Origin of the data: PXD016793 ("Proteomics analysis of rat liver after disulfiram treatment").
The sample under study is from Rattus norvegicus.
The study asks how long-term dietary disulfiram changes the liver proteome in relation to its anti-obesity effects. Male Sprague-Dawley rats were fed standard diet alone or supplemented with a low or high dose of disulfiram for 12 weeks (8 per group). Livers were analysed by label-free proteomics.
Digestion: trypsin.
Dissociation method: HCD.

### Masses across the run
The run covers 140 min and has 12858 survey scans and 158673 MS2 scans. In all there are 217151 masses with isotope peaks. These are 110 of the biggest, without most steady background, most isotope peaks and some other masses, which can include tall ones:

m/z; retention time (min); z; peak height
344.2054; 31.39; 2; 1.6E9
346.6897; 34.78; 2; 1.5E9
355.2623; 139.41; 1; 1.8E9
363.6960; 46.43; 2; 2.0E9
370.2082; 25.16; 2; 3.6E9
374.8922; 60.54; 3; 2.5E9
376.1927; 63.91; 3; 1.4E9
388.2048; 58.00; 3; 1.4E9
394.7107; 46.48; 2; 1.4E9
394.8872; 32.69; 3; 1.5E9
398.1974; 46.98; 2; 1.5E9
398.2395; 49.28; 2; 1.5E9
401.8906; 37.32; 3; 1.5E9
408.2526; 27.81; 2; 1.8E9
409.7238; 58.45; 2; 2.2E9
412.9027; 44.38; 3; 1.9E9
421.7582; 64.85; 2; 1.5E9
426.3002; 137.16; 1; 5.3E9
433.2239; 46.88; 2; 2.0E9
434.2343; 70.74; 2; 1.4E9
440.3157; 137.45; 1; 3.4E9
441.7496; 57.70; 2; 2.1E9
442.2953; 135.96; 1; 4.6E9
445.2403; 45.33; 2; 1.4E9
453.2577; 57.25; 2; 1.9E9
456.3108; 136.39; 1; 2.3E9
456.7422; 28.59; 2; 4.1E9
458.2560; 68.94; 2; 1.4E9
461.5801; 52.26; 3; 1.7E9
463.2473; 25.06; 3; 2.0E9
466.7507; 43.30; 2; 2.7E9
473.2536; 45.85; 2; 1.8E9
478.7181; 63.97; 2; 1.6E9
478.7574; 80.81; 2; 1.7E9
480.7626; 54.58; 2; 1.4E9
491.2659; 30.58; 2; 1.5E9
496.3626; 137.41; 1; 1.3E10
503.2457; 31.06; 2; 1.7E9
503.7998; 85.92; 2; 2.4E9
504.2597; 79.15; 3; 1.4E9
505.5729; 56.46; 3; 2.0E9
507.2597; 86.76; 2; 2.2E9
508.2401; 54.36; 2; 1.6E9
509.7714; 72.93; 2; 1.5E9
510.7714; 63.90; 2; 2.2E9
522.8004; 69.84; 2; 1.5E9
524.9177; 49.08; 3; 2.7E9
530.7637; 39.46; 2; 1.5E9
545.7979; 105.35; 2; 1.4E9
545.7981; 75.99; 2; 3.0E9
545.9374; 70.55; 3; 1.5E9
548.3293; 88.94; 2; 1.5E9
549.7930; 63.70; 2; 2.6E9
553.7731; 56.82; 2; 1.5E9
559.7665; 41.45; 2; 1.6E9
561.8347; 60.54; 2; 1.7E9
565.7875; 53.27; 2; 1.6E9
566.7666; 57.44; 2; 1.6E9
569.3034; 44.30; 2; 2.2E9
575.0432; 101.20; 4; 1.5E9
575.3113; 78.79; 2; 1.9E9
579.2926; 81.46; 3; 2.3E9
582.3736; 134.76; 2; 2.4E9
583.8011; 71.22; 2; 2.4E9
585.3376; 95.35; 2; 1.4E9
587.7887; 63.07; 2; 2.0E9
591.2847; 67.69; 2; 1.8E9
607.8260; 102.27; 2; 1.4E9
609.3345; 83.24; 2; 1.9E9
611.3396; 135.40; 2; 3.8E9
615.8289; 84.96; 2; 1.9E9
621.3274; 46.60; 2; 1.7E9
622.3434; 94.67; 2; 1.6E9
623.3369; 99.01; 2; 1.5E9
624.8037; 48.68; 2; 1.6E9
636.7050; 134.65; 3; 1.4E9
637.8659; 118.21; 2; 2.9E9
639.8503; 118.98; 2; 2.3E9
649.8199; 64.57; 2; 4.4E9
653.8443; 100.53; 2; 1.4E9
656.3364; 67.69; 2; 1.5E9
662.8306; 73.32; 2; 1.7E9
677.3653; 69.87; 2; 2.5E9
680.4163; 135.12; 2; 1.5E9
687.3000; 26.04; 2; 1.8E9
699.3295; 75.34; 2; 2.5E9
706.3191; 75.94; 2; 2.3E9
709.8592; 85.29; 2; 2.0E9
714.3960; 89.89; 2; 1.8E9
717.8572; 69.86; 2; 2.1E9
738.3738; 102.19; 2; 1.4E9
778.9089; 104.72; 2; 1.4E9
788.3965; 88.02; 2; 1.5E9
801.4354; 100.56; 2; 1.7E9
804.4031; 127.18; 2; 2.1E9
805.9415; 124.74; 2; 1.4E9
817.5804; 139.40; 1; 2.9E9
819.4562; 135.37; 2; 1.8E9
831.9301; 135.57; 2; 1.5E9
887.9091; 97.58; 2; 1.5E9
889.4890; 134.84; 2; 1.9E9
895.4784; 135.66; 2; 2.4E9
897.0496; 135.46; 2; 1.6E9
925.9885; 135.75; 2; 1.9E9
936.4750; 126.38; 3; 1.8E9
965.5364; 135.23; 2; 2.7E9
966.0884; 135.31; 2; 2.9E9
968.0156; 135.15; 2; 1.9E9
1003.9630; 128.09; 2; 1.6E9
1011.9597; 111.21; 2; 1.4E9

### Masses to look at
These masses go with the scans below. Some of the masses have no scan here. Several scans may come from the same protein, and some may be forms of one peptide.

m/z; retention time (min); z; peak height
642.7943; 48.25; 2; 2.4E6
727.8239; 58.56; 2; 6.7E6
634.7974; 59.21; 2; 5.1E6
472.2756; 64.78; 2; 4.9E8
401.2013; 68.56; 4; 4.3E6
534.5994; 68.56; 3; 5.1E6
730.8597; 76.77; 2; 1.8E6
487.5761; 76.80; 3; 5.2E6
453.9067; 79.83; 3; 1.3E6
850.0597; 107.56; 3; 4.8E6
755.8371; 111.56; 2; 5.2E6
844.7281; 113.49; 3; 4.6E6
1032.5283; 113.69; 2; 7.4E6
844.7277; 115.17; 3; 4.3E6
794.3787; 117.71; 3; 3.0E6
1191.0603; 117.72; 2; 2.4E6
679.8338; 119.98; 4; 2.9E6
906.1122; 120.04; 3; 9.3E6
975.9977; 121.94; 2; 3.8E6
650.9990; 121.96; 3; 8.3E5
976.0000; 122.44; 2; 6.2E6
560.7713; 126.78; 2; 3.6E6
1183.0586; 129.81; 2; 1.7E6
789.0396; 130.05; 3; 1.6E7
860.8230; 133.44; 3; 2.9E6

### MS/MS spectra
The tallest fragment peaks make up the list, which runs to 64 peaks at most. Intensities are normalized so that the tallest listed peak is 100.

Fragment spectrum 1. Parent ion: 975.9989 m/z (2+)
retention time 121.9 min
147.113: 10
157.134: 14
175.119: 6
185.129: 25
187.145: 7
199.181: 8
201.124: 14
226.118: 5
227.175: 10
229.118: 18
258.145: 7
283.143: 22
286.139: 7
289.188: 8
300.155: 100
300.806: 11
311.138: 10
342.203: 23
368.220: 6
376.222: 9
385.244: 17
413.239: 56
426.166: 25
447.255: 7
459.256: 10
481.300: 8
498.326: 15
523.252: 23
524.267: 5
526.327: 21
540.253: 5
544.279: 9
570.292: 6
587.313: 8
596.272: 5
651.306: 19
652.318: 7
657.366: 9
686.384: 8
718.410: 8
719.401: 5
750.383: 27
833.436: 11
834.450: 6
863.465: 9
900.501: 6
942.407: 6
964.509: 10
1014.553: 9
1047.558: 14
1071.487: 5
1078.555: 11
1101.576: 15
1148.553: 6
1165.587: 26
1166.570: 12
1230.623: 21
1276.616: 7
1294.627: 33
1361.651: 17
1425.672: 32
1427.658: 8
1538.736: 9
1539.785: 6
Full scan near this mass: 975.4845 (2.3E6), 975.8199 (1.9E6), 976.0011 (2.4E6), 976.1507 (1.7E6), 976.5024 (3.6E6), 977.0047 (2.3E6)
Peaks accounted for: 147.11 (y1 +K); 289.19 (y3 +AA); 523.25 (y5 +SM(ox)); 651.31 (y6 +Q); 750.38 (y7 +V); 863.47 (y8 +I); 964.51 (y9 +T); 1078.56 (y10 +N); 1165.59 (y11 +S); 1294.63 (y12 +E); 1425.67 (y13 +M); 1538.74 (y14 +L); 185.13 (b2 +AL); 300.16 (b3 +D); 413.24 (b4 +L); 526.33 (b5 +L); 657.37 (b6 +M); 201.12 (y2-NH3); 459.26 (y5-CH4SO); 587.31 (y6-CH4SO); 686.38 (y7-CH4SO); 1014.55 (y10-CH4SO); 1148.55 (y11-NH3); 1230.62 (y12-CH4SO); 1276.62 (y12-H2O); 1071.49 (b10-NH3); 157.13 (a2); 385.24 (a4); 498.33 (a5); 199.18 (internal-LL-CO); 227.18 (internal-LL); 229.12 (internal-LD); 342.20 (internal-LDL)
Matches: {"ALDLLMESNTIVQSM(ox)AAK": "confident"}
Source protein: 2-amino-3-ketobutyrate coenzyme A ligase, mitochondrial (Gcat, Q562C3)

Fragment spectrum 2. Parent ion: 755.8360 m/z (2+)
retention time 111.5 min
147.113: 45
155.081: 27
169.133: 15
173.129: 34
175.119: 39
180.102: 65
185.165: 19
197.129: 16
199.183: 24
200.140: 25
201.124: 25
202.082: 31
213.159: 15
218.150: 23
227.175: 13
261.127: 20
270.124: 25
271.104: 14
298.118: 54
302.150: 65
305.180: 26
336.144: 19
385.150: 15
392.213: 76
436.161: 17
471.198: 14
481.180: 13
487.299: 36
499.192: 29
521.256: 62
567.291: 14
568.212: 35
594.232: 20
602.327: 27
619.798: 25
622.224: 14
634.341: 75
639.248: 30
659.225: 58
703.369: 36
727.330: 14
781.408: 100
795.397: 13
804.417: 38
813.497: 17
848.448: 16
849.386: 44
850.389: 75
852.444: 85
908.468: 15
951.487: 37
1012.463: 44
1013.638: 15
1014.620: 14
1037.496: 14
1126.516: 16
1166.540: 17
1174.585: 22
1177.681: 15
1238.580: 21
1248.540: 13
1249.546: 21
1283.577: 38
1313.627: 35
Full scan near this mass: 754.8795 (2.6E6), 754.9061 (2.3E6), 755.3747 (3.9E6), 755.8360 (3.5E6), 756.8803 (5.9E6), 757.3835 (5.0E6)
Peaks accounted for: 147.11 (y1 +K); 218.15 (y2 +A); 305.18 (y3 +S); 392.21 (y4 +S); 521.26 (y5 +E); 634.34 (y6 +L); 781.41 (y7 +F); 852.44 (y8 +A); 1126.52 (y10 +NC(cam)); 298.12 (b2 +(pyro)-QW); 385.15 (b3 +S); 499.19 (b4 +N); 659.23 (b5 +C(cam)); 200.14 (y2-H2O); 201.12 (y2-NH3); 481.18 (b4-H2O); 270.12 (a2); 471.20 (a4)
Matches: {"(pyro)-QWSNC(cam)AFLESSAK": "confident"}
Source protein: Ras-related protein Rap-1b (Rap1b, Q62636)

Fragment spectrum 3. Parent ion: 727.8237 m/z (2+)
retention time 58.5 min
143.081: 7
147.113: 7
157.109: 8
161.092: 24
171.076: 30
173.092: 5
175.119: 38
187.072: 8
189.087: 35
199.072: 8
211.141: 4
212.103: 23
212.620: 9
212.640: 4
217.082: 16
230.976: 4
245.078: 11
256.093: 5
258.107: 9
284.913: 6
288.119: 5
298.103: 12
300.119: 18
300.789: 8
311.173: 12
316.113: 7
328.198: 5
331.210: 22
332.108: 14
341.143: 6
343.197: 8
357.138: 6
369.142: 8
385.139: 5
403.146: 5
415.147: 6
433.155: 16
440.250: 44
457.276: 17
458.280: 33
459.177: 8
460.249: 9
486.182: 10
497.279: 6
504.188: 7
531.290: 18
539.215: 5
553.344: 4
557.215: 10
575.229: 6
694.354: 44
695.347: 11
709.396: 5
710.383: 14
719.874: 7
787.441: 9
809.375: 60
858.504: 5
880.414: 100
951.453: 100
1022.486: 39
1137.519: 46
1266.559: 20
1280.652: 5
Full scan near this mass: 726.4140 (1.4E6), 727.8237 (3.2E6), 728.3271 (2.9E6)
Peaks accounted for: 175.12 (y1 +R); 331.21 (y3 +GV); 460.25 (y4 +E); 531.29 (y5 +A); 694.35 (y6 +Y); 809.38 (y7 +D); 880.41 (y8 +A); 951.45 (y9 +A); 1022.49 (y10 +A); 1137.52 (y11 +D); 1266.56 (y12 +E); 189.09 (b2 +TS); 433.16 (b4 +ED); 504.19 (b5 +A); 575.23 (b6 +A); 157.11 (y1-H2O); 171.08 (b2-H2O); 300.12 (b3-H2O); 415.15 (b4-H2O); 486.18 (b5-H2O); 557.22 (b6-H2O); 161.09 (a2); 143.08 (internal-AA); 187.07 (internal-DA); 199.07 (internal-SE-H2O); 217.08 (internal-SE); 245.08 (internal-ED); 258.11 (internal-DAA); 298.10 (internal-EDA-H2O); 316.11 (internal-EDA); 332.11 (internal-SED); 403.15 (internal-SEDA)
Matches: {"TSEDAAADYAEGVR": "confident"}
Source protein: Dihydroorotate dehydrogenase (quinone), mitochondrial (Dhodh, Q63707)

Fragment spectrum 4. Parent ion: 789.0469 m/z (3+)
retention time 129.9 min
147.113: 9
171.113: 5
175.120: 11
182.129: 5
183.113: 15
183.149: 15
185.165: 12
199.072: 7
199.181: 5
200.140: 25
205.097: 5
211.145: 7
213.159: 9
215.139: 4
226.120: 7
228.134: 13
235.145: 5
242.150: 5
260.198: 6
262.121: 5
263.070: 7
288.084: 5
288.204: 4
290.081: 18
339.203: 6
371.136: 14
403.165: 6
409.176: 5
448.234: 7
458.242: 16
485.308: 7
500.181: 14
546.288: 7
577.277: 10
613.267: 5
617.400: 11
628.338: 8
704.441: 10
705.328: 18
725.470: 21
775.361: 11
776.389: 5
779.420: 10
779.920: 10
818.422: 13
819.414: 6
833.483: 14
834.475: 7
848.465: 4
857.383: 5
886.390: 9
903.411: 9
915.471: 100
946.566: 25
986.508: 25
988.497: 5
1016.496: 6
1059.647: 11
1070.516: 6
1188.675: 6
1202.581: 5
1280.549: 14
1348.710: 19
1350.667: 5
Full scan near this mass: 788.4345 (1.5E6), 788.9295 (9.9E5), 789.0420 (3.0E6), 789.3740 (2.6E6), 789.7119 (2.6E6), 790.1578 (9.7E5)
Peaks accounted for: 175.12 (y1 +R); 448.23 (y3 +IC(cam)); 577.28 (y4 +E); 705.33 (y5 +Q); 818.42 (y6 +L); 915.47 (y7 +P); 458.24 (y7 2+); 986.51 (y8 +A); 213.16 (b2 +LV); 628.34 (b7); 1280.55 (b13); 185.17 (a2); 288.08 (internal-DGD); 339.20 (internal-PLQ); 403.17 (internal-EIC(cam))
Matches: {"LVATDGAFSMDGDVAPLQEIC(cam)R": "probable"}
Source protein: 2-amino-3-ketobutyrate coenzyme A ligase, mitochondrial (Gcat, Q562C3)

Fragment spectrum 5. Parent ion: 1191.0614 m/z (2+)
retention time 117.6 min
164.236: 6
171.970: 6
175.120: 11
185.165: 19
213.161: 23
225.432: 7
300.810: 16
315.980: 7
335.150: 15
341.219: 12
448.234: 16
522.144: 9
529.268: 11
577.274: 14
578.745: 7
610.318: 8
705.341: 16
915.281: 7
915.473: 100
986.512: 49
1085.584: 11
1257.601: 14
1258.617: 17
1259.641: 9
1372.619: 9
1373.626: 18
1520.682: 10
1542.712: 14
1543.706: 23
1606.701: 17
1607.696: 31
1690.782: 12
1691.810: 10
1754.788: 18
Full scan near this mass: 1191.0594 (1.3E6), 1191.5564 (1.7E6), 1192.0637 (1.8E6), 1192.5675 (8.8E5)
Relative to scan 4, the neutral mass is about 15.99 Da heavier. Shared peaks include that scan's b2, y1, y3, y4, y5, y7 and y8.
Peaks accounted for: 175.12 (y1 +R); 335.15 (y2 +C(cam)); 448.23 (y3 +I); 577.27 (y4 +E); 705.34 (y5 +Q); 915.47 (y7 +PL); 986.51 (y8 +A); 1085.58 (y9 +V); 1257.60 (y11 +GD); 1606.70 (y14 +SM(ox)D); 213.16 (b2 +LV); 610.32 (b7-H2O); 185.17 (a2); 1607.70 (y14 isotope)
Matches: {"LVATDGAFSM(ox)DGDVAPLQEIC(cam)R": "confident"}
Source protein: 2-amino-3-ketobutyrate coenzyme A ligase, mitochondrial (Gcat, Q562C3)

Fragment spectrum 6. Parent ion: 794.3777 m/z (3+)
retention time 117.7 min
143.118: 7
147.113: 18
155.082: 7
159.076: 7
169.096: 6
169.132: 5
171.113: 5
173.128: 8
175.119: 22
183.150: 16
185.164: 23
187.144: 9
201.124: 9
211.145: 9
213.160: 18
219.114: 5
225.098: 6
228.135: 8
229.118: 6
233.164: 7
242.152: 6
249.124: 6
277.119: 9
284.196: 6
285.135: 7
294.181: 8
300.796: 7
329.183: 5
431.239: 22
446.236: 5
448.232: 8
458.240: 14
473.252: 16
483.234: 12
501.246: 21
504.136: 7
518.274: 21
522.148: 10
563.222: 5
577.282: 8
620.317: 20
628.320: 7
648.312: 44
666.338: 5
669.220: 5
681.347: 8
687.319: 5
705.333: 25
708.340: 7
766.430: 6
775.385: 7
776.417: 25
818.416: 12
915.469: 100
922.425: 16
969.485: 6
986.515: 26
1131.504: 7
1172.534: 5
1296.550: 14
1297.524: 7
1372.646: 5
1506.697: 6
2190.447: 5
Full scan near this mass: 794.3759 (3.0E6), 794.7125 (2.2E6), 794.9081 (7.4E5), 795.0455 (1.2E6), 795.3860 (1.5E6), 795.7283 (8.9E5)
Same neutral mass as scan 5, at another charge and at about the same time. Recurring here: that scan's b2, y1, y3, y4, y5, y7 and y8.
Peaks accounted for: 175.12 (y1 +R); 448.23 (y3 +IC(cam)); 577.28 (y4 +E); 705.33 (y5 +Q); 818.42 (y6 +L); 915.47 (y7 +P); 458.24 (y7 2+); 986.52 (y8 +A); 1372.65 (y12); 213.16 (b2 +LV); 284.20 (b3 +A); 628.32 (b7); 775.39 (b8 +F); 1296.55 (b13); 687.32 (y5-H2O); 969.49 (y8-NH3); 620.32 (y11-H2O 2+); 185.16 (a2); 143.12 (internal-VA-CO); 169.10 (internal-AP); 171.11 (internal-VA); 183.15 (internal-PL-CO); 211.15 (internal-PL); 219.11 (internal-AF); 242.15 (internal-LQ)
Matches: {"LVATDGAFSM(ox)DGDVAPLQEIC(cam)R": "confident"}
Source protein: 2-amino-3-ketobutyrate coenzyme A ligase, mitochondrial (Gcat, Q562C3)

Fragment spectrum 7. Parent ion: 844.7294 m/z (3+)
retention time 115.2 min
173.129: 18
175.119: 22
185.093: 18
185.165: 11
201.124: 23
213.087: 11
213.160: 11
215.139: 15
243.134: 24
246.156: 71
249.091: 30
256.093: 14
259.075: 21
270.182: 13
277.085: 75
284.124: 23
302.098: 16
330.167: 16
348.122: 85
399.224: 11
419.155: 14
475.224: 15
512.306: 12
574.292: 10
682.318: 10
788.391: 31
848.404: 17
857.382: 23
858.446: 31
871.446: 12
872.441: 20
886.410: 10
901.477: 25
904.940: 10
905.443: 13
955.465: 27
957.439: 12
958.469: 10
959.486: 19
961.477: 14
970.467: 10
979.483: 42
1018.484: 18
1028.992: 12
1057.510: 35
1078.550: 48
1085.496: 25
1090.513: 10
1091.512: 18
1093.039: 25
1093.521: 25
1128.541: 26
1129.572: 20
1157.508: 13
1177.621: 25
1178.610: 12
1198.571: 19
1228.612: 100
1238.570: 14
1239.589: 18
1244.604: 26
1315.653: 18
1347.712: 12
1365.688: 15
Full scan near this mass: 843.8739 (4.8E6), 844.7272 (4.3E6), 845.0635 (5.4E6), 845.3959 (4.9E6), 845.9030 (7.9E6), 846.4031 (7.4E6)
Peaks accounted for: 175.12 (y1 +R); 246.16 (y2 +A); 858.45 (y8); 1018.48 (y9 +C(cam)); 1228.61 (y11 +PI); 1365.69 (y12 +H); 848.40 (y16 2+); 904.94 (y17 2+ +I); 955.47 (y18 2+ +T); 1028.99 (y19 2+ +F); 1057.51 (y20 2+ +G); 1093.04 (y21 2+ +A); 1128.54 (y22 2+ +A); 277.09 (b2 +M(ox)E); 348.12 (b3 +A); 419.16 (b4 +A); 886.41 (b17 2+); 213.09 (b2-CH4SO); 259.08 (b2-H2O); 284.12 (b3-CH4SO); 249.09 (a2); 173.13 (internal-IS-CO); 201.12 (internal-IS); 215.14 (internal-TI); 905.44 (y17 2+ isotope)
Matches: {"M(ox)EAAGFTISGADHPIC(cam)PVMLGDAR": "confident"}
Source protein: 2-amino-3-ketobutyrate coenzyme A ligase, mitochondrial (Gcat, Q562C3)
Apparently also in the isolation window: SDATADDLIDVVEGNR, charge 2, m/z 845.40; its peaks: 475.22 (y4); 574.29 (y5); 788.39 (y7); 901.48 (y8); 1244.60 (y11); 1315.65 (y12)

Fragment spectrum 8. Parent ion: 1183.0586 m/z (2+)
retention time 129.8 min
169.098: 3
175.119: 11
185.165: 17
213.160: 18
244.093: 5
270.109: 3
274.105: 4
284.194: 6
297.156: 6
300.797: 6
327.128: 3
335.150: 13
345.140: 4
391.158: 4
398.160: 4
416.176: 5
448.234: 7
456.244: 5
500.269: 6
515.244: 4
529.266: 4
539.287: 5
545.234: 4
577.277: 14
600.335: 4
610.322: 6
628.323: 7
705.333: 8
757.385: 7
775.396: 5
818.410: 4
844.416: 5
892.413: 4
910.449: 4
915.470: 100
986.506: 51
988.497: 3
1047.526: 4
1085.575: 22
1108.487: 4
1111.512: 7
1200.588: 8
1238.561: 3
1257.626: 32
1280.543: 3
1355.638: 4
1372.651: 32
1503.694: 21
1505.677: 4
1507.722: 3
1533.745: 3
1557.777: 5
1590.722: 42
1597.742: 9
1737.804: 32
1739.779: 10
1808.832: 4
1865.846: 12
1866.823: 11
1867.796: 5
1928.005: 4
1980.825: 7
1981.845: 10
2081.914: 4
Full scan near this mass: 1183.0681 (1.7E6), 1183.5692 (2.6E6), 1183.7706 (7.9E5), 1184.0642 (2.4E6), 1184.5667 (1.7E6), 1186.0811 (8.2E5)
The same neutral mass as scan 4, in a different charge state and at about the same time. Recurring here: that scan's b13, y1, y3, y4, y5, y6, y7 and y8.
Peaks accounted for: 175.12 (y1 +R); 335.15 (y2 +C(cam)); 448.23 (y3 +I); 577.28 (y4 +E); 705.33 (y5 +Q); 818.41 (y6 +L); 915.47 (y7 +P); 986.51 (y8 +A); 1085.58 (y9 +V); 1200.59 (y10 +D); 1257.63 (y11 +G); 1372.65 (y12 +D); 1503.69 (y13 +M); 1590.72 (y14 +S); 1737.80 (y15 +F); 1808.83 (y16 +A); 1865.85 (y17 +G); 2081.91 (y19 +TD); 213.16 (b2 +LV); 284.19 (b3 +A); 500.27 (b5 +TD); 628.32 (b7 +GA); 775.40 (b8 +F); 1108.49 (b11 +SMD); 1280.54 (b13 +GD); 1355.64 (y12-NH3); 539.29 (b6-H2O); 610.32 (b7-H2O); 757.39 (b8-H2O); 844.42 (b9-H2O); 185.17 (a2); 600.34 (a7); 169.10 (internal-AP); 244.09 (internal-DGA); 274.11 (internal-TDG); 345.14 (internal-ATDG); 391.16 (internal-DGAF)
Matches: {"LVATDGAFSMDGDVAPLQEIC(cam)R": "confident"}
Source protein: 2-amino-3-ketobutyrate coenzyme A ligase, mitochondrial (Gcat, Q562C3)

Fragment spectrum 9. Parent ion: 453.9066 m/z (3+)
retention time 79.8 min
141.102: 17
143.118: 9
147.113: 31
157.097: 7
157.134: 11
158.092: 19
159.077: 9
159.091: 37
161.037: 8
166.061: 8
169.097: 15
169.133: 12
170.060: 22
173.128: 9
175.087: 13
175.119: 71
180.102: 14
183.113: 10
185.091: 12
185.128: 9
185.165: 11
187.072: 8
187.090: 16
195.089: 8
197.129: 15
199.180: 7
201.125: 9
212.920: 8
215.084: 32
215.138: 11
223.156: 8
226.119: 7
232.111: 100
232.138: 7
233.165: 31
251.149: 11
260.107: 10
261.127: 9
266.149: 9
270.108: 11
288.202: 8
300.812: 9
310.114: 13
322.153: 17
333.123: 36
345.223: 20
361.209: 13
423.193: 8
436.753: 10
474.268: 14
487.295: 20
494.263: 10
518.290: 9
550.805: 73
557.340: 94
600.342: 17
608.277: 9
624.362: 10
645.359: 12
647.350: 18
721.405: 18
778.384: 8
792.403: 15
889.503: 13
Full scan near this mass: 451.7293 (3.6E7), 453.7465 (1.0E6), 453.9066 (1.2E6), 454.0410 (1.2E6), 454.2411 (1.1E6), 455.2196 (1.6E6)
Peaks accounted for: 175.12 (y1 +R); 288.20 (y2 +I); 345.22 (y3 +G); 474.27 (y4 +E); 436.75 (y7 2+ +REL); 494.26 (y8 2+ +D); 550.81 (y9 2+ +L); 600.34 (y10 2+ +V); 260.11 (b2 +C(cam)V); 158.09 (y1-NH3); 232.11 (a2)
Matches: {"C(cam)VLDRELEGIR": "confident"}
Source protein: 2-amino-3-ketobutyrate coenzyme A ligase, mitochondrial (Gcat, Q562C3)

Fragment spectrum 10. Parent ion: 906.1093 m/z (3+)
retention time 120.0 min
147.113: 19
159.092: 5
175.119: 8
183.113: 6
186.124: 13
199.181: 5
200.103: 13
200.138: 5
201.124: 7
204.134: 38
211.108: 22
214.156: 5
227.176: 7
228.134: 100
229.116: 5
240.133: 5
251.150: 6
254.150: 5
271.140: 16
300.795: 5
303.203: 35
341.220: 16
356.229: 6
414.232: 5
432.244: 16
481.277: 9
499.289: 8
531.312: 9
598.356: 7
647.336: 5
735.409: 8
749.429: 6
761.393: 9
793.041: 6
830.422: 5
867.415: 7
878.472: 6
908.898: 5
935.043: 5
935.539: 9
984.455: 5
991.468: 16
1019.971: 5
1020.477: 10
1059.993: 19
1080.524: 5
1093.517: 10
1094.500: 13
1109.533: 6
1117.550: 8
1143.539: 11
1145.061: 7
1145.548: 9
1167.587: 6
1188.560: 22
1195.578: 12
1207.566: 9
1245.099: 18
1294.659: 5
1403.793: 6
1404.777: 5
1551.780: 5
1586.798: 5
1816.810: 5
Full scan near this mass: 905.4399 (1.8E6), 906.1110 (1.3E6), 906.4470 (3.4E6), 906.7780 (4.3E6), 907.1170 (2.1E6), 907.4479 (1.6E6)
Peaks accounted for: 147.11 (y1 +K); 204.13 (y2 +G); 303.20 (y3 +V); 432.24 (y4 +E); 531.31 (y5 +V); 749.43 (y7 +AF); 878.47 (y8 +E); 647.34 (y11 2+ +RC(cam)V); 761.39 (y13 2+ +ID); 991.47 (y17 2+); 1059.99 (y18 2+ +H); 1109.53 (y19 2+ +V); 1145.06 (y20 2+ +A); 1188.56 (y21 2+ +S); 1245.10 (y22 2+ +I); 228.13 (b2 +VQ); 341.22 (b3 +I); 499.29 (b5 +SA); 598.36 (b6 +V); 735.41 (b7 +H); 1080.52 (b10 +SEE); 1195.58 (b11 +D); 984.46 (b17 2+); 1019.97 (b18 2+ +A); 1093.52 (b19 2+ +F); 1207.57 (b21 2+ +VE); 186.12 (y2-H2O); 414.23 (y4-H2O); 211.11 (b2-NH3); 481.28 (b5-H2O); 200.14 (a2); 183.11 (internal-IS-H2O); 201.12 (internal-IS); 229.12 (internal-DI); 1020.48 (b18 2+ isotope)
Matches: {"VQISAVHSEEDIDRC(cam)VEAFVEVGK": "confident"}
Source protein: 2-amino-3-ketobutyrate coenzyme A ligase, mitochondrial (Gcat, Q562C3)

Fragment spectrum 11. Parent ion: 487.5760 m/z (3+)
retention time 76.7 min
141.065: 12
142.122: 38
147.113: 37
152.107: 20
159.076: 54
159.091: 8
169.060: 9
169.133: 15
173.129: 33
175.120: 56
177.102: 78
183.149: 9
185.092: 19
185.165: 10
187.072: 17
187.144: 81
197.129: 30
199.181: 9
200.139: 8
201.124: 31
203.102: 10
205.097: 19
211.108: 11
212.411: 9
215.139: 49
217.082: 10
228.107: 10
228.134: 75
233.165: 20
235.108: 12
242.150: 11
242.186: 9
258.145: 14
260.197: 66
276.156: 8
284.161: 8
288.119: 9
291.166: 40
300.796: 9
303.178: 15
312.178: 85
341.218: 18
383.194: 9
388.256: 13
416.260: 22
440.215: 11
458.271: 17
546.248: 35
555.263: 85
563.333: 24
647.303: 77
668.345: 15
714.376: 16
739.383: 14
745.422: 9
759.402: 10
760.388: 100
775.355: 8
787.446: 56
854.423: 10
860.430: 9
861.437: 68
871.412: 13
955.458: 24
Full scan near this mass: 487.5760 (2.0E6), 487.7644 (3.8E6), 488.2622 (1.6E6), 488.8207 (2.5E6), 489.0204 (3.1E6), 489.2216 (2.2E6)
Peaks accounted for: 175.12 (y1 +R); 312.18 (y2 +H); 555.26 (y5 +GAD); 668.35 (y6 +I); 739.38 (y7 +A); 955.46 (y9 +TD); 205.10 (b2 +GF); 775.36 (b8-H2O); 177.10 (a2); 242.15 (internal-AIG); 288.12 (internal-TDA)
Matches: {"GFTTVTDAIGADHR": "confident"}
Source protein: Dihydroorotate dehydrogenase (quinone), mitochondrial (Dhodh, Q63707)

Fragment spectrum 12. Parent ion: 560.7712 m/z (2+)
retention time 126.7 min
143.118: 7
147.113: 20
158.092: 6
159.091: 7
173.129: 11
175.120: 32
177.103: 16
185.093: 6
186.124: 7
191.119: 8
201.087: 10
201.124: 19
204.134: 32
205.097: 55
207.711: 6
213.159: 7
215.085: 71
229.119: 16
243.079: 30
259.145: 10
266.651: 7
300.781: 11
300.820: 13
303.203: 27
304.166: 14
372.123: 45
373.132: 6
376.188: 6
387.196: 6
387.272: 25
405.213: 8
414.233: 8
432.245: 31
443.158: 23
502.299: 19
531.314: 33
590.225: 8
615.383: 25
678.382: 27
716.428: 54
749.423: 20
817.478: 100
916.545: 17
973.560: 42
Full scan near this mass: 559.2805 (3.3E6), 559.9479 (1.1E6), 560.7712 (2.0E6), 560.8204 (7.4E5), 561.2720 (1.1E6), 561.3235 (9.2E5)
Compared with scan 10, the neutral mass is about 1595.78 Da lighter. Recurring here: that scan's y1, y2, y3, y4, y5 and y7.
Peaks accounted for: 147.11 (y1 +K); 204.13 (y2 +G); 303.20 (y3 +V); 432.25 (y4 +E); 531.31 (y5 +V); 678.38 (y6 +F); 749.42 (y7 +A); 243.08 (b2 +C(pyrocam)V); 372.12 (b3 +E); 443.16 (b4 +A); 590.23 (b5 +F); 186.12 (y2-H2O); 414.23 (y4-H2O); 215.09 (a2); 376.19 (internal-FVE)
Matches: {"C(pyrocam)VEAFVEVGK": "likely"}
Source protein: 2-amino-3-ketobutyrate coenzyme A ligase, mitochondrial (Gcat, Q562C3), if the peptide is right

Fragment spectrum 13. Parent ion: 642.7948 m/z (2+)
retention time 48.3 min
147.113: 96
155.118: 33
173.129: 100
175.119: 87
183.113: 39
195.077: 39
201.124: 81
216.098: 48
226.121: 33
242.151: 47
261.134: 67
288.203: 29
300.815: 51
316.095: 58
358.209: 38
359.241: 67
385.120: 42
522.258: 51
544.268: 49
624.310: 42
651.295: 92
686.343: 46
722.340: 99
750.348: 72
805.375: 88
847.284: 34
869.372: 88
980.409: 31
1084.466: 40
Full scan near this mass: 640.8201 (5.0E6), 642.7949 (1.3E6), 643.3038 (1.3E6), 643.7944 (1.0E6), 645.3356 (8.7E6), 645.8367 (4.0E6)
Peaks accounted for: 147.11 (y1 +K); 522.26 (y4 +DM(ox)L); 651.30 (y5 +E); 722.34 (y6 +A); 869.37 (y7 +M(ox)); 1084.47 (y9 +SQ); 201.12 (b2 +LS); 805.38 (y7-CH4SO); 980.41 (y8-NH3); 183.11 (b2-H2O); 173.13 (a2); 216.10 (internal-SQ)
Matches: {"LSSQM(ox)AEDM(ox)LK": "confident"}
Source protein: 2-amino-3-ketobutyrate coenzyme A ligase, mitochondrial (Gcat, Q562C3)

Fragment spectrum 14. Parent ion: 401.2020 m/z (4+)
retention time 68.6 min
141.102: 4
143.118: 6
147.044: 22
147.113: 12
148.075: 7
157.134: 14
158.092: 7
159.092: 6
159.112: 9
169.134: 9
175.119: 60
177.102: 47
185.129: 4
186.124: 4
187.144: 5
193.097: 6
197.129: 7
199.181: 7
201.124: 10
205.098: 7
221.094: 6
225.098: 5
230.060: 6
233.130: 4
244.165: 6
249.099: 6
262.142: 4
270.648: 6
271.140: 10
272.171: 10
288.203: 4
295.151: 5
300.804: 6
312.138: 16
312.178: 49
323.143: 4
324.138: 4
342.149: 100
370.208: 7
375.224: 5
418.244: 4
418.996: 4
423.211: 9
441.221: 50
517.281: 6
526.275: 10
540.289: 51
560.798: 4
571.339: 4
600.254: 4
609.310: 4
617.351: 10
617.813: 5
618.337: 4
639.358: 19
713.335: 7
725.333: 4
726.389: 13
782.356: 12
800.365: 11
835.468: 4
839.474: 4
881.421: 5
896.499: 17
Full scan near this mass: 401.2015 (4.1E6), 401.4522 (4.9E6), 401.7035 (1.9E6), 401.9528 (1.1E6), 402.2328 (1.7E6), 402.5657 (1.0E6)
Peaks accounted for: 175.12 (y1 +R); 312.18 (y2 +H); 441.22 (y3 +E); 540.29 (y4 +V); 270.65 (y4 2+); 639.36 (y5 +V); 726.39 (y6 +S); 839.47 (y7 +L); 896.50 (y8 +G); 517.28 (y9 2+ +H); 560.80 (y10 2+ +S); 617.81 (y11 2+ +N); 221.09 (b2 +YG); 158.09 (y1-NH3); 295.15 (y2-NH3); 423.21 (y3-H2O); 609.31 (y11-NH3 2+); 193.10 (a2); 177.10 (internal-GF-CO); 201.12 (internal-LS); 205.10 (internal-GF); 225.10 (internal-SH)
Matches: {"YGFNSHGLSVVEHR": "confident"}
Source protein: Dihydroorotate dehydrogenase (quinone), mitochondrial (Dhodh, Q63707)

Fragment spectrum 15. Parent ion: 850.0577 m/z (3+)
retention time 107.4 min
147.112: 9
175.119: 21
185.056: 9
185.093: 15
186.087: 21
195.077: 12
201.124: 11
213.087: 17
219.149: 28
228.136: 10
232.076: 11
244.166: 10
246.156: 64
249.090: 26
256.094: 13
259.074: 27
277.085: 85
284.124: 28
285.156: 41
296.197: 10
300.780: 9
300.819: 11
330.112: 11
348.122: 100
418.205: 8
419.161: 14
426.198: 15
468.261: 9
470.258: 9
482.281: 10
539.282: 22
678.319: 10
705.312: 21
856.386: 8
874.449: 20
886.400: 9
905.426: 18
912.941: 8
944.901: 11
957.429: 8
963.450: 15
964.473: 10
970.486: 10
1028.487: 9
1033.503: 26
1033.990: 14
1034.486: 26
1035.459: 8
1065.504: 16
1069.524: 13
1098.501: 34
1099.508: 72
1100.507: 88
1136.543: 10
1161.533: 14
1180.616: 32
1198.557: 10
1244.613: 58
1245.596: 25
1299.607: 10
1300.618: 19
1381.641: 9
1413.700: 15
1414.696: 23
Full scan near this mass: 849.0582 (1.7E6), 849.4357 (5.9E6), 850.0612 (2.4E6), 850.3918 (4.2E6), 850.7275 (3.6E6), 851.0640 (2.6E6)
Relative to scan 7, the neutral mass is about 15.98 Da heavier. The peaks in common include that scan's b2, b3, b4, b17 2+, y1 and y2. Moved by the same mass, divided by the ion's charge: that scan's y8 to 874.45, y9 to 1034.49, y11 to 1244.61, y16 2+ to 856.39, y17 2+ to 912.94.
Peaks accounted for: 175.12 (y1 +R); 246.16 (y2 +A); 418.21 (y4 +GD); 678.32 (y6 +M(ox)L); 874.45 (y8 +PV); 1034.49 (y9 +C(cam)); 1244.61 (y11 +PI); 856.39 (y16 2+); 912.94 (y17 2+ +I); 963.45 (y18 2+ +T); 1065.50 (y20 2+ +GF); 1136.54 (y22 2+ +AA); 277.09 (b2 +M(ox)E); 348.12 (b3 +A); 419.16 (b4 +A); 886.40 (b17 2+); 1180.62 (y11-CH4SO); 1028.49 (y19-NH3 2+); 213.09 (b2-CH4SO); 259.07 (b2-H2O); 284.12 (b3-CH4SO); 330.11 (b3-H2O); 249.09 (a2)
Matches: {"M(ox)EAAGFTISGADHPIC(cam)PVM(ox)LGDAR": "confident"}
Source protein: 2-amino-3-ketobutyrate coenzyme A ligase, mitochondrial (Gcat, Q562C3)

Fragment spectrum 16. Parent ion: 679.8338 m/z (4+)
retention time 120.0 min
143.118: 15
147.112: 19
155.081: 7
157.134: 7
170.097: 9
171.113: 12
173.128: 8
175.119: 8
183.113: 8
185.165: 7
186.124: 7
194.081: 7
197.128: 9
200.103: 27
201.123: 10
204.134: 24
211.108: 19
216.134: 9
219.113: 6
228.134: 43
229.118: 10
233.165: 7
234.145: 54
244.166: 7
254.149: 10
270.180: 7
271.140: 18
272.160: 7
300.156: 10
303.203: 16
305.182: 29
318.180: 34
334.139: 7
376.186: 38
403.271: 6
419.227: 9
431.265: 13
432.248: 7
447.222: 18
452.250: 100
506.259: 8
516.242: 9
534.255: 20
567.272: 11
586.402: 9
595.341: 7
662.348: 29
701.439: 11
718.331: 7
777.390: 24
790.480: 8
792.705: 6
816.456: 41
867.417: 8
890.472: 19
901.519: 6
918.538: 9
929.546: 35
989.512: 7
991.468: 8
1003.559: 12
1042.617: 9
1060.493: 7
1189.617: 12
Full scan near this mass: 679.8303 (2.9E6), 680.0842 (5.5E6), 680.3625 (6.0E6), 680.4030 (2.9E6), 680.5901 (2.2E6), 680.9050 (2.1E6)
Same neutral mass as scan 10, in a different charge state and at about the same time. Shared peaks include scan 10's b2, y1, y2, y3, y4 and y17 2+.
Peaks accounted for: 147.11 (y1 +K); 204.13 (y2 +G); 303.20 (y3 +V); 432.25 (y4 +E); 991.47 (y17 2+); 792.71 (y21 3+); 228.13 (b2 +VQ); 186.12 (y2-H2O); 211.11 (b2-NH3)
Matches: {"VQISAVHSEEDIDRC(cam)VEAFVEVGK": "probable"}
Source protein: 2-amino-3-ketobutyrate coenzyme A ligase, mitochondrial (Gcat, Q562C3)
Apparently also in the isolation window: GLFIIDDKGILR, charge 2, m/z 680.40; its peaks: 171.11 (b2); 175.12 (y1); 318.18 (b3); 431.27 (b4); 586.40 (y5); 816.46 (y7); 929.55 (y8)

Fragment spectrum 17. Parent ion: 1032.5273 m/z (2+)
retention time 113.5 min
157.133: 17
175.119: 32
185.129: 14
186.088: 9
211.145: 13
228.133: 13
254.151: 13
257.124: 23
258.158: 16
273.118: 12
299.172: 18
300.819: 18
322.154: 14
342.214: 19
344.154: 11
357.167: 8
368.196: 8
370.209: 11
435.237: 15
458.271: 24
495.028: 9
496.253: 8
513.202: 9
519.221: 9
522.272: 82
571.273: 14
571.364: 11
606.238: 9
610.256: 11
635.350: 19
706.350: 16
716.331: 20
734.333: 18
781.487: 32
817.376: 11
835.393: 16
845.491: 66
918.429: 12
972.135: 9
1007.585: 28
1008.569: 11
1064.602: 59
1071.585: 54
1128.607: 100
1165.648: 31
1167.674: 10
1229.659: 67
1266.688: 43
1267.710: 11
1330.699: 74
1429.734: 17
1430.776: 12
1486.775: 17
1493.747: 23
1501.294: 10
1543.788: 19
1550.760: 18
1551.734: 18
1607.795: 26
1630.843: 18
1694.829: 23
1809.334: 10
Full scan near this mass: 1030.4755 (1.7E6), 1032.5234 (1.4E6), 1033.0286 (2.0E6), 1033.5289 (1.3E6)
Peaks accounted for: 175.12 (y1 +R); 322.15 (y2 +M(ox)); 435.24 (y3 +L); 522.27 (y4 +S); 635.35 (y5 +I); 845.49 (y7 +PL); 1071.59 (y9 +PE); 1128.61 (y10 +G); 1229.66 (y11 +T); 1330.70 (y12 +T); 1493.75 (y13 +Y); 1550.76 (y14 +G); 1607.80 (y15 +G); 1694.83 (y16 +S); 185.13 (b2 +AL); 299.17 (b4 +GG); 370.21 (b5 +A); 571.27 (b8 +SGG); 734.33 (b9 +Y); 835.39 (b10 +T); 258.16 (y2-CH4SO); 458.27 (y4-CH4SO); 781.49 (y7-CH4SO); 1007.59 (y9-CH4SO); 1064.60 (y10-CH4SO); 1165.65 (y11-CH4SO); 1630.84 (y16-CH4SO); 496.25 (b7-H2O); 716.33 (b9-H2O); 817.38 (b10-H2O); 918.43 (b11-H2O); 157.13 (a2); 342.21 (a5); 706.35 (a9); 186.09 (internal-GGA); 211.15 (internal-PL); 228.13 (internal-LGG); 273.12 (internal-GGAS)
Matches: {"ALGGASGGYTTGPEPLISLM(ox)R": "confident"}
Source protein: 2-amino-3-ketobutyrate coenzyme A ligase, mitochondrial (Gcat, Q562C3)

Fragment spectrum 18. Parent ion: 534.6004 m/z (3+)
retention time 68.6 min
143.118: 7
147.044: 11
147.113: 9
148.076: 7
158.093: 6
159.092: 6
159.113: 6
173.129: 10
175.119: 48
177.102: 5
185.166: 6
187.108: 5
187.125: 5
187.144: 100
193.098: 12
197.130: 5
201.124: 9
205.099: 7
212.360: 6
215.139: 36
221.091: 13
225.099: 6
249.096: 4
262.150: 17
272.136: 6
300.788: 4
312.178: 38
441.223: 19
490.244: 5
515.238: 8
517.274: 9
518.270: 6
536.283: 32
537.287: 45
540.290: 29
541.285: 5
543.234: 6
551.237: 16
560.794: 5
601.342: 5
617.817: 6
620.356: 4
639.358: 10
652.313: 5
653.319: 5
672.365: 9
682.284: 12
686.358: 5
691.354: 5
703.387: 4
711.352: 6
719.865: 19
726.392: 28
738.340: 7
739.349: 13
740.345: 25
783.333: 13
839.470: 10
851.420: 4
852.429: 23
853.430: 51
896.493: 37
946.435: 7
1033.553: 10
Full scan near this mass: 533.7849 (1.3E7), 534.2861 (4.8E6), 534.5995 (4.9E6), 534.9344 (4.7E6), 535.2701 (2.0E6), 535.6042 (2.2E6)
Same neutral mass as scan 14, in a different charge state and at about the same time. Shared peaks include that scan's y4, y5, y6, y7, y8, y9 2+, y10 2+ and y11 2+.
Peaks accounted for: 175.12 (y1 +R); 312.18 (y2 +H); 441.22 (y3 +E); 540.29 (y4 +V); 639.36 (y5 +V); 726.39 (y6 +S); 839.47 (y7 +L); 896.49 (y8 +G); 1033.55 (y9 +H); 517.27 (y9 2+); 560.79 (y10 2+ +S); 617.82 (y11 2+ +N); 691.35 (y12 2+ +F); 719.87 (y13 2+ +G); 221.09 (b2 +YG); 158.09 (y1-NH3); 711.35 (y13-NH3 2+); 193.10 (a2)
Matches: {"YGFNSHGLSVVEHR": "confident"}
Source protein: Dihydroorotate dehydrogenase (quinone), mitochondrial (Dhodh, Q63707)

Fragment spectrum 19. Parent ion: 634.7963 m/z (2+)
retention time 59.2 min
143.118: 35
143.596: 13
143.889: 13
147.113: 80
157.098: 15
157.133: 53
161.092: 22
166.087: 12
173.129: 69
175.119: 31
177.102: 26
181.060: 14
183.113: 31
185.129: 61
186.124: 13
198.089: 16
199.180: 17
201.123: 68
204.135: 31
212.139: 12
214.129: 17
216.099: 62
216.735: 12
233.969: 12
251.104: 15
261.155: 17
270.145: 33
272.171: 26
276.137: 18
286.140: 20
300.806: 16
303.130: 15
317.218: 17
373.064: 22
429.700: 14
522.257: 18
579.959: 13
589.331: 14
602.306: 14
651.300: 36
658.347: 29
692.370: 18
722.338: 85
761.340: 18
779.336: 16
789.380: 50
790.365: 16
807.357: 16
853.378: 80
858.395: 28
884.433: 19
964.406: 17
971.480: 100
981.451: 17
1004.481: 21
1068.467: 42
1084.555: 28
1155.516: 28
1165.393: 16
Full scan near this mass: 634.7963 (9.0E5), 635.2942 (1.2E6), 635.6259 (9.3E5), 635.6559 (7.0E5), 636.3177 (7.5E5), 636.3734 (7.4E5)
Relative to scan 13, this peptide measures about 16.00 Da lighter. Recurring here: that scan's b2, y1, y4, y5 and y6. Shifted by that mass: that scan's y7 to 853.38, y9 to 1068.47.
Peaks accounted for: 147.11 (y1 +K); 522.26 (y4 +DM(ox)L); 651.30 (y5 +E); 722.34 (y6 +A); 853.38 (y7 +M); 1068.47 (y9 +SQ); 201.12 (b2 +LS); 789.38 (y7-CH4SO); 964.41 (y8-NH3); 183.11 (b2-H2O); 270.15 (b3-H2O); 173.13 (a2); 303.13 (internal-SSQ)
Matches: {"LSSQMAEDM(ox)LK": "confident"}
Source protein: 2-amino-3-ketobutyrate coenzyme A ligase, mitochondrial (Gcat, Q562C3)

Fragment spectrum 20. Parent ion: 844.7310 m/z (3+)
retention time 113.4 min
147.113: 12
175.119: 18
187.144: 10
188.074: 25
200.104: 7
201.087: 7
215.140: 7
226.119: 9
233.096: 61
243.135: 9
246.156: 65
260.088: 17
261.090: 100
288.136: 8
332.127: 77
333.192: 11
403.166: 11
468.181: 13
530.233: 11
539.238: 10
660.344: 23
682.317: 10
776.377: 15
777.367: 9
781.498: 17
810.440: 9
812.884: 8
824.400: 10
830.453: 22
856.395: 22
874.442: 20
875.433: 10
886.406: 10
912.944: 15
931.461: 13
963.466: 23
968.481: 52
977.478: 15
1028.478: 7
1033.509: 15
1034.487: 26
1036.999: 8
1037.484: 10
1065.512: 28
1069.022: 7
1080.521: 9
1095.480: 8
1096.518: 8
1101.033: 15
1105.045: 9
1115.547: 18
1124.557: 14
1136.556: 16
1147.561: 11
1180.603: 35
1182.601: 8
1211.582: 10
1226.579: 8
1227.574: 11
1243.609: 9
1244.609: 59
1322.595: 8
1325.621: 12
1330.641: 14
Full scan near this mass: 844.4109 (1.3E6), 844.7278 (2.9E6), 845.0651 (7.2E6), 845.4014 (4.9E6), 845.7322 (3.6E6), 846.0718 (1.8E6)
Relative to scan 15, the neutral mass is about 15.98 Da lighter. Shared peaks include scan 15's y8, y9, y11, y16 2+, y17 2+, y18 2+, y20 2+ and y22 2+.
Peaks accounted for: 175.12 (y1 +R); 246.16 (y2 +A); 874.44 (y8); 1034.49 (y9 +C(cam)); 1147.56 (y10 +I); 1244.61 (y11 +P); 812.88 (y15 2+); 856.40 (y16 2+ +S); 912.94 (y17 2+ +I); 963.47 (y18 2+ +T); 1037.00 (y19 2+ +F); 1065.51 (y20 2+ +G); 1101.03 (y21 2+ +A); 1136.56 (y22 2+ +A); 261.09 (b2 +ME); 332.13 (b3 +A); 403.17 (b4 +A); 1227.57 (y11-NH3); 824.40 (y16-CH4SO 2+); 931.46 (y18-CH4SO 2+); 1028.48 (y19-NH3 2+); 1033.51 (y20-CH4SO 2+); 233.10 (a2); 187.14 (internal-TI-CO); 200.10 (internal-AAG); 201.09 (internal-EA); 215.14 (internal-TI)
Matches: {"MEAAGFTISGADHPIC(cam)PVM(ox)LGDAR": "confident"}
Source protein: 2-amino-3-ketobutyrate coenzyme A ligase, mitochondrial (Gcat, Q562C3)
Apparently also in the isolation window: SGDVSQFPYVEFTGR, charge 2, m/z 844.90; its peaks: 260.09 (b3); 968.48 (y8); 1115.55 (y9); 1243.61 (y10); 1330.64 (y11)

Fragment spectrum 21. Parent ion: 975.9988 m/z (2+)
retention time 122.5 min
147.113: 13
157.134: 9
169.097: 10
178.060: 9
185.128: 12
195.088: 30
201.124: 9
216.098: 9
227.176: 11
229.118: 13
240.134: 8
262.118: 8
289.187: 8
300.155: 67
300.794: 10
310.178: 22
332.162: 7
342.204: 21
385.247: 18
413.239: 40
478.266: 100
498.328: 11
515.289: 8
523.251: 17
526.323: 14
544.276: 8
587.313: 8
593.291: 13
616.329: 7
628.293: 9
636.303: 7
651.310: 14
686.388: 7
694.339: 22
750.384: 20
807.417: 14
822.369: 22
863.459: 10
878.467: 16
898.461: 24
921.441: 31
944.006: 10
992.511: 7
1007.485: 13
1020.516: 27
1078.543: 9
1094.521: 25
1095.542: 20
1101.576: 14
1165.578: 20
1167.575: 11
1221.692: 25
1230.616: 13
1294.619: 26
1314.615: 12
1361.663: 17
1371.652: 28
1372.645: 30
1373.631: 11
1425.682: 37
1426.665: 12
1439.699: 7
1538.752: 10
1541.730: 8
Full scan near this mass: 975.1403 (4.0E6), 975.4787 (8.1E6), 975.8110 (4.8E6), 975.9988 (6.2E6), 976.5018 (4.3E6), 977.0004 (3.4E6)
Same precursor as scan 1. Shared peaks include scan 1's y6, y7, y8, y10, y11, y12, y13 and y14.
Peaks accounted for: 147.11 (y1 +K); 289.19 (y3 +AA); 523.25 (y5 +SM(ox)); 651.31 (y6 +Q); 750.38 (y7 +V); 863.46 (y8 +I); 1078.54 (y10 +NT); 1165.58 (y11 +S); 1294.62 (y12 +E); 1425.68 (y13 +M); 1538.75 (y14 +L); 185.13 (b2 +AL); 300.16 (b3 +D); 413.24 (b4 +L); 526.32 (b5 +L); 201.12 (y2-NH3); 587.31 (y6-CH4SO); 1361.66 (y13-CH4SO); 157.13 (a2); 385.25 (a4); 498.33 (a5); 342.20 (internal-LDL)
Matches: {"ALDLLMESNTIVQSM(ox)AAK": "confident"}
Source protein: 2-amino-3-ketobutyrate coenzyme A ligase, mitochondrial (Gcat, Q562C3)

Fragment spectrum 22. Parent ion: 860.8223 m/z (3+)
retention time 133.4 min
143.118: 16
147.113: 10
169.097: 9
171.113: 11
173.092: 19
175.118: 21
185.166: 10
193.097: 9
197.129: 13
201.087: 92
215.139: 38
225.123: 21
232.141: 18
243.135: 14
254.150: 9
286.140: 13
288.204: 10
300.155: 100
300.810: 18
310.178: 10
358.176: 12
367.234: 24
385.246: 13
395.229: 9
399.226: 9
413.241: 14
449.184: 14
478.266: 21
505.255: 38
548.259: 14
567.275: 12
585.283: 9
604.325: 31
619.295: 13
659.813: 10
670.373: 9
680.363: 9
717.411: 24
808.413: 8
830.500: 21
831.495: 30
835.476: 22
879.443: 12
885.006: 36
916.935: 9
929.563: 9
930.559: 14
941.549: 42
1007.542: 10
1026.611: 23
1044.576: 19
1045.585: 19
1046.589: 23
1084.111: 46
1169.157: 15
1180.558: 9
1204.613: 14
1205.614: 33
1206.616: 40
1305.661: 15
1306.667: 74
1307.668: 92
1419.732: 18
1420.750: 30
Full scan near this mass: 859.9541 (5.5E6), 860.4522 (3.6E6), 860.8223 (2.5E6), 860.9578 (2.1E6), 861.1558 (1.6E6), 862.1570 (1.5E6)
Peaks accounted for: 175.12 (y1 +R); 288.20 (y2 +L); 885.01 (y17 2+); 941.55 (y18 2+ +I); 1026.61 (y20 2+ +GL); 1084.11 (y21 2+ +D); 1169.16 (y23 2+ +GI); 243.14 (b2 +EL); 300.16 (b3 +G); 413.24 (b4 +I); 585.28 (b6 +DG); 835.48 (b16 2+); 225.12 (b2-H2O); 395.23 (b4-H2O); 567.28 (b6-H2O); 680.36 (b7-H2O); 215.14 (a2); 385.25 (a4); 254.15 (internal-PVG); 286.14 (internal-GID); 367.23 (internal-PVGL); 399.23 (internal-LGID)
Matches: {"ELGIDGLIVTNTTVSRPVGLQGALR at M+1": "probable"}
Source protein: Dihydroorotate dehydrogenase (quinone), mitochondrial (Dhodh, Q63707)

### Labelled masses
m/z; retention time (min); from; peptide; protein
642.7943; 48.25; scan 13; LSSQM(ox)AEDM(ox)LK; Gcat
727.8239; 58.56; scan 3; TSEDAAADYAEGVR; Dhodh
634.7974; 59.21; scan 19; LSSQMAEDM(ox)LK; Gcat
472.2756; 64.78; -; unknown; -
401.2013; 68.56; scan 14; YGFNSHGLSVVEHR; Dhodh
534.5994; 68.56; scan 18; YGFNSHGLSVVEHR; Dhodh
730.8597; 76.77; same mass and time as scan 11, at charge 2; GFTTVTDAIGADHR; Dhodh
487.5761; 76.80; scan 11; GFTTVTDAIGADHR; Dhodh
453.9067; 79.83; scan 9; C(cam)VLDRELEGIR; Gcat
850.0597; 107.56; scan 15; M(ox)EAAGFTISGADHPIC(cam)PVM(ox)LGDAR; Gcat
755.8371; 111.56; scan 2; (pyro)-QWSNC(cam)AFLESSAK; Rap1b
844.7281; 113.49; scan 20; MEAAGFTISGADHPIC(cam)PVM(ox)LGDAR; Gcat
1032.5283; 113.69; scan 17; ALGGASGGYTTGPEPLISLM(ox)R; Gcat
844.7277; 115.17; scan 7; M(ox)EAAGFTISGADHPIC(cam)PVMLGDAR; Gcat
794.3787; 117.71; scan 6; LVATDGAFSM(ox)DGDVAPLQEIC(cam)R; Gcat
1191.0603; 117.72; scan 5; LVATDGAFSM(ox)DGDVAPLQEIC(cam)R; Gcat
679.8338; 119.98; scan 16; VQISAVHSEEDIDRC(cam)VEAFVEVGK; Gcat
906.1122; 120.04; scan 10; VQISAVHSEEDIDRC(cam)VEAFVEVGK; Gcat
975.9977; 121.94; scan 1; ALDLLMESNTIVQSM(ox)AAK; Gcat
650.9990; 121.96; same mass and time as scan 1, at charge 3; ALDLLMESNTIVQSM(ox)AAK; Gcat
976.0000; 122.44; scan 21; ALDLLMESNTIVQSM(ox)AAK; Gcat
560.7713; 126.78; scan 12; C(pyrocam)VEAFVEVGK (uncertain); Gcat, if the peptide is right
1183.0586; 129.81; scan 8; LVATDGAFSMDGDVAPLQEIC(cam)R; Gcat
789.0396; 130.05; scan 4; LVATDGAFSMDGDVAPLQEIC(cam)R; Gcat
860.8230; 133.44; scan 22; ELGIDGLIVTNTTVSRPVGLQGALR at M+1; Dhodh

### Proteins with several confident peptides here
- Scans 1, 4, 5, 6, 7, 8, 9, 10, 13, 15, 16, 17, 19, 20 and 21: 7 peptides of 2-amino-3-ketobutyrate coenzyme A ligase, mitochondrial (Gcat, Q562C3). These scans cover residues 26-36, 195-216, 263-283, 306-323, 331-365 and 387-410 of its 416 residues. Scan 12 may belong here too.
- Scans 3, 11, 14, 18 and 22: 4 peptides of Dihydroorotate dehydrogenase (quinone), mitochondrial (Dhodh, Q63707). These scans cover residues 146-159, 186-199, 273-297 and 381-394 of its 395 residues.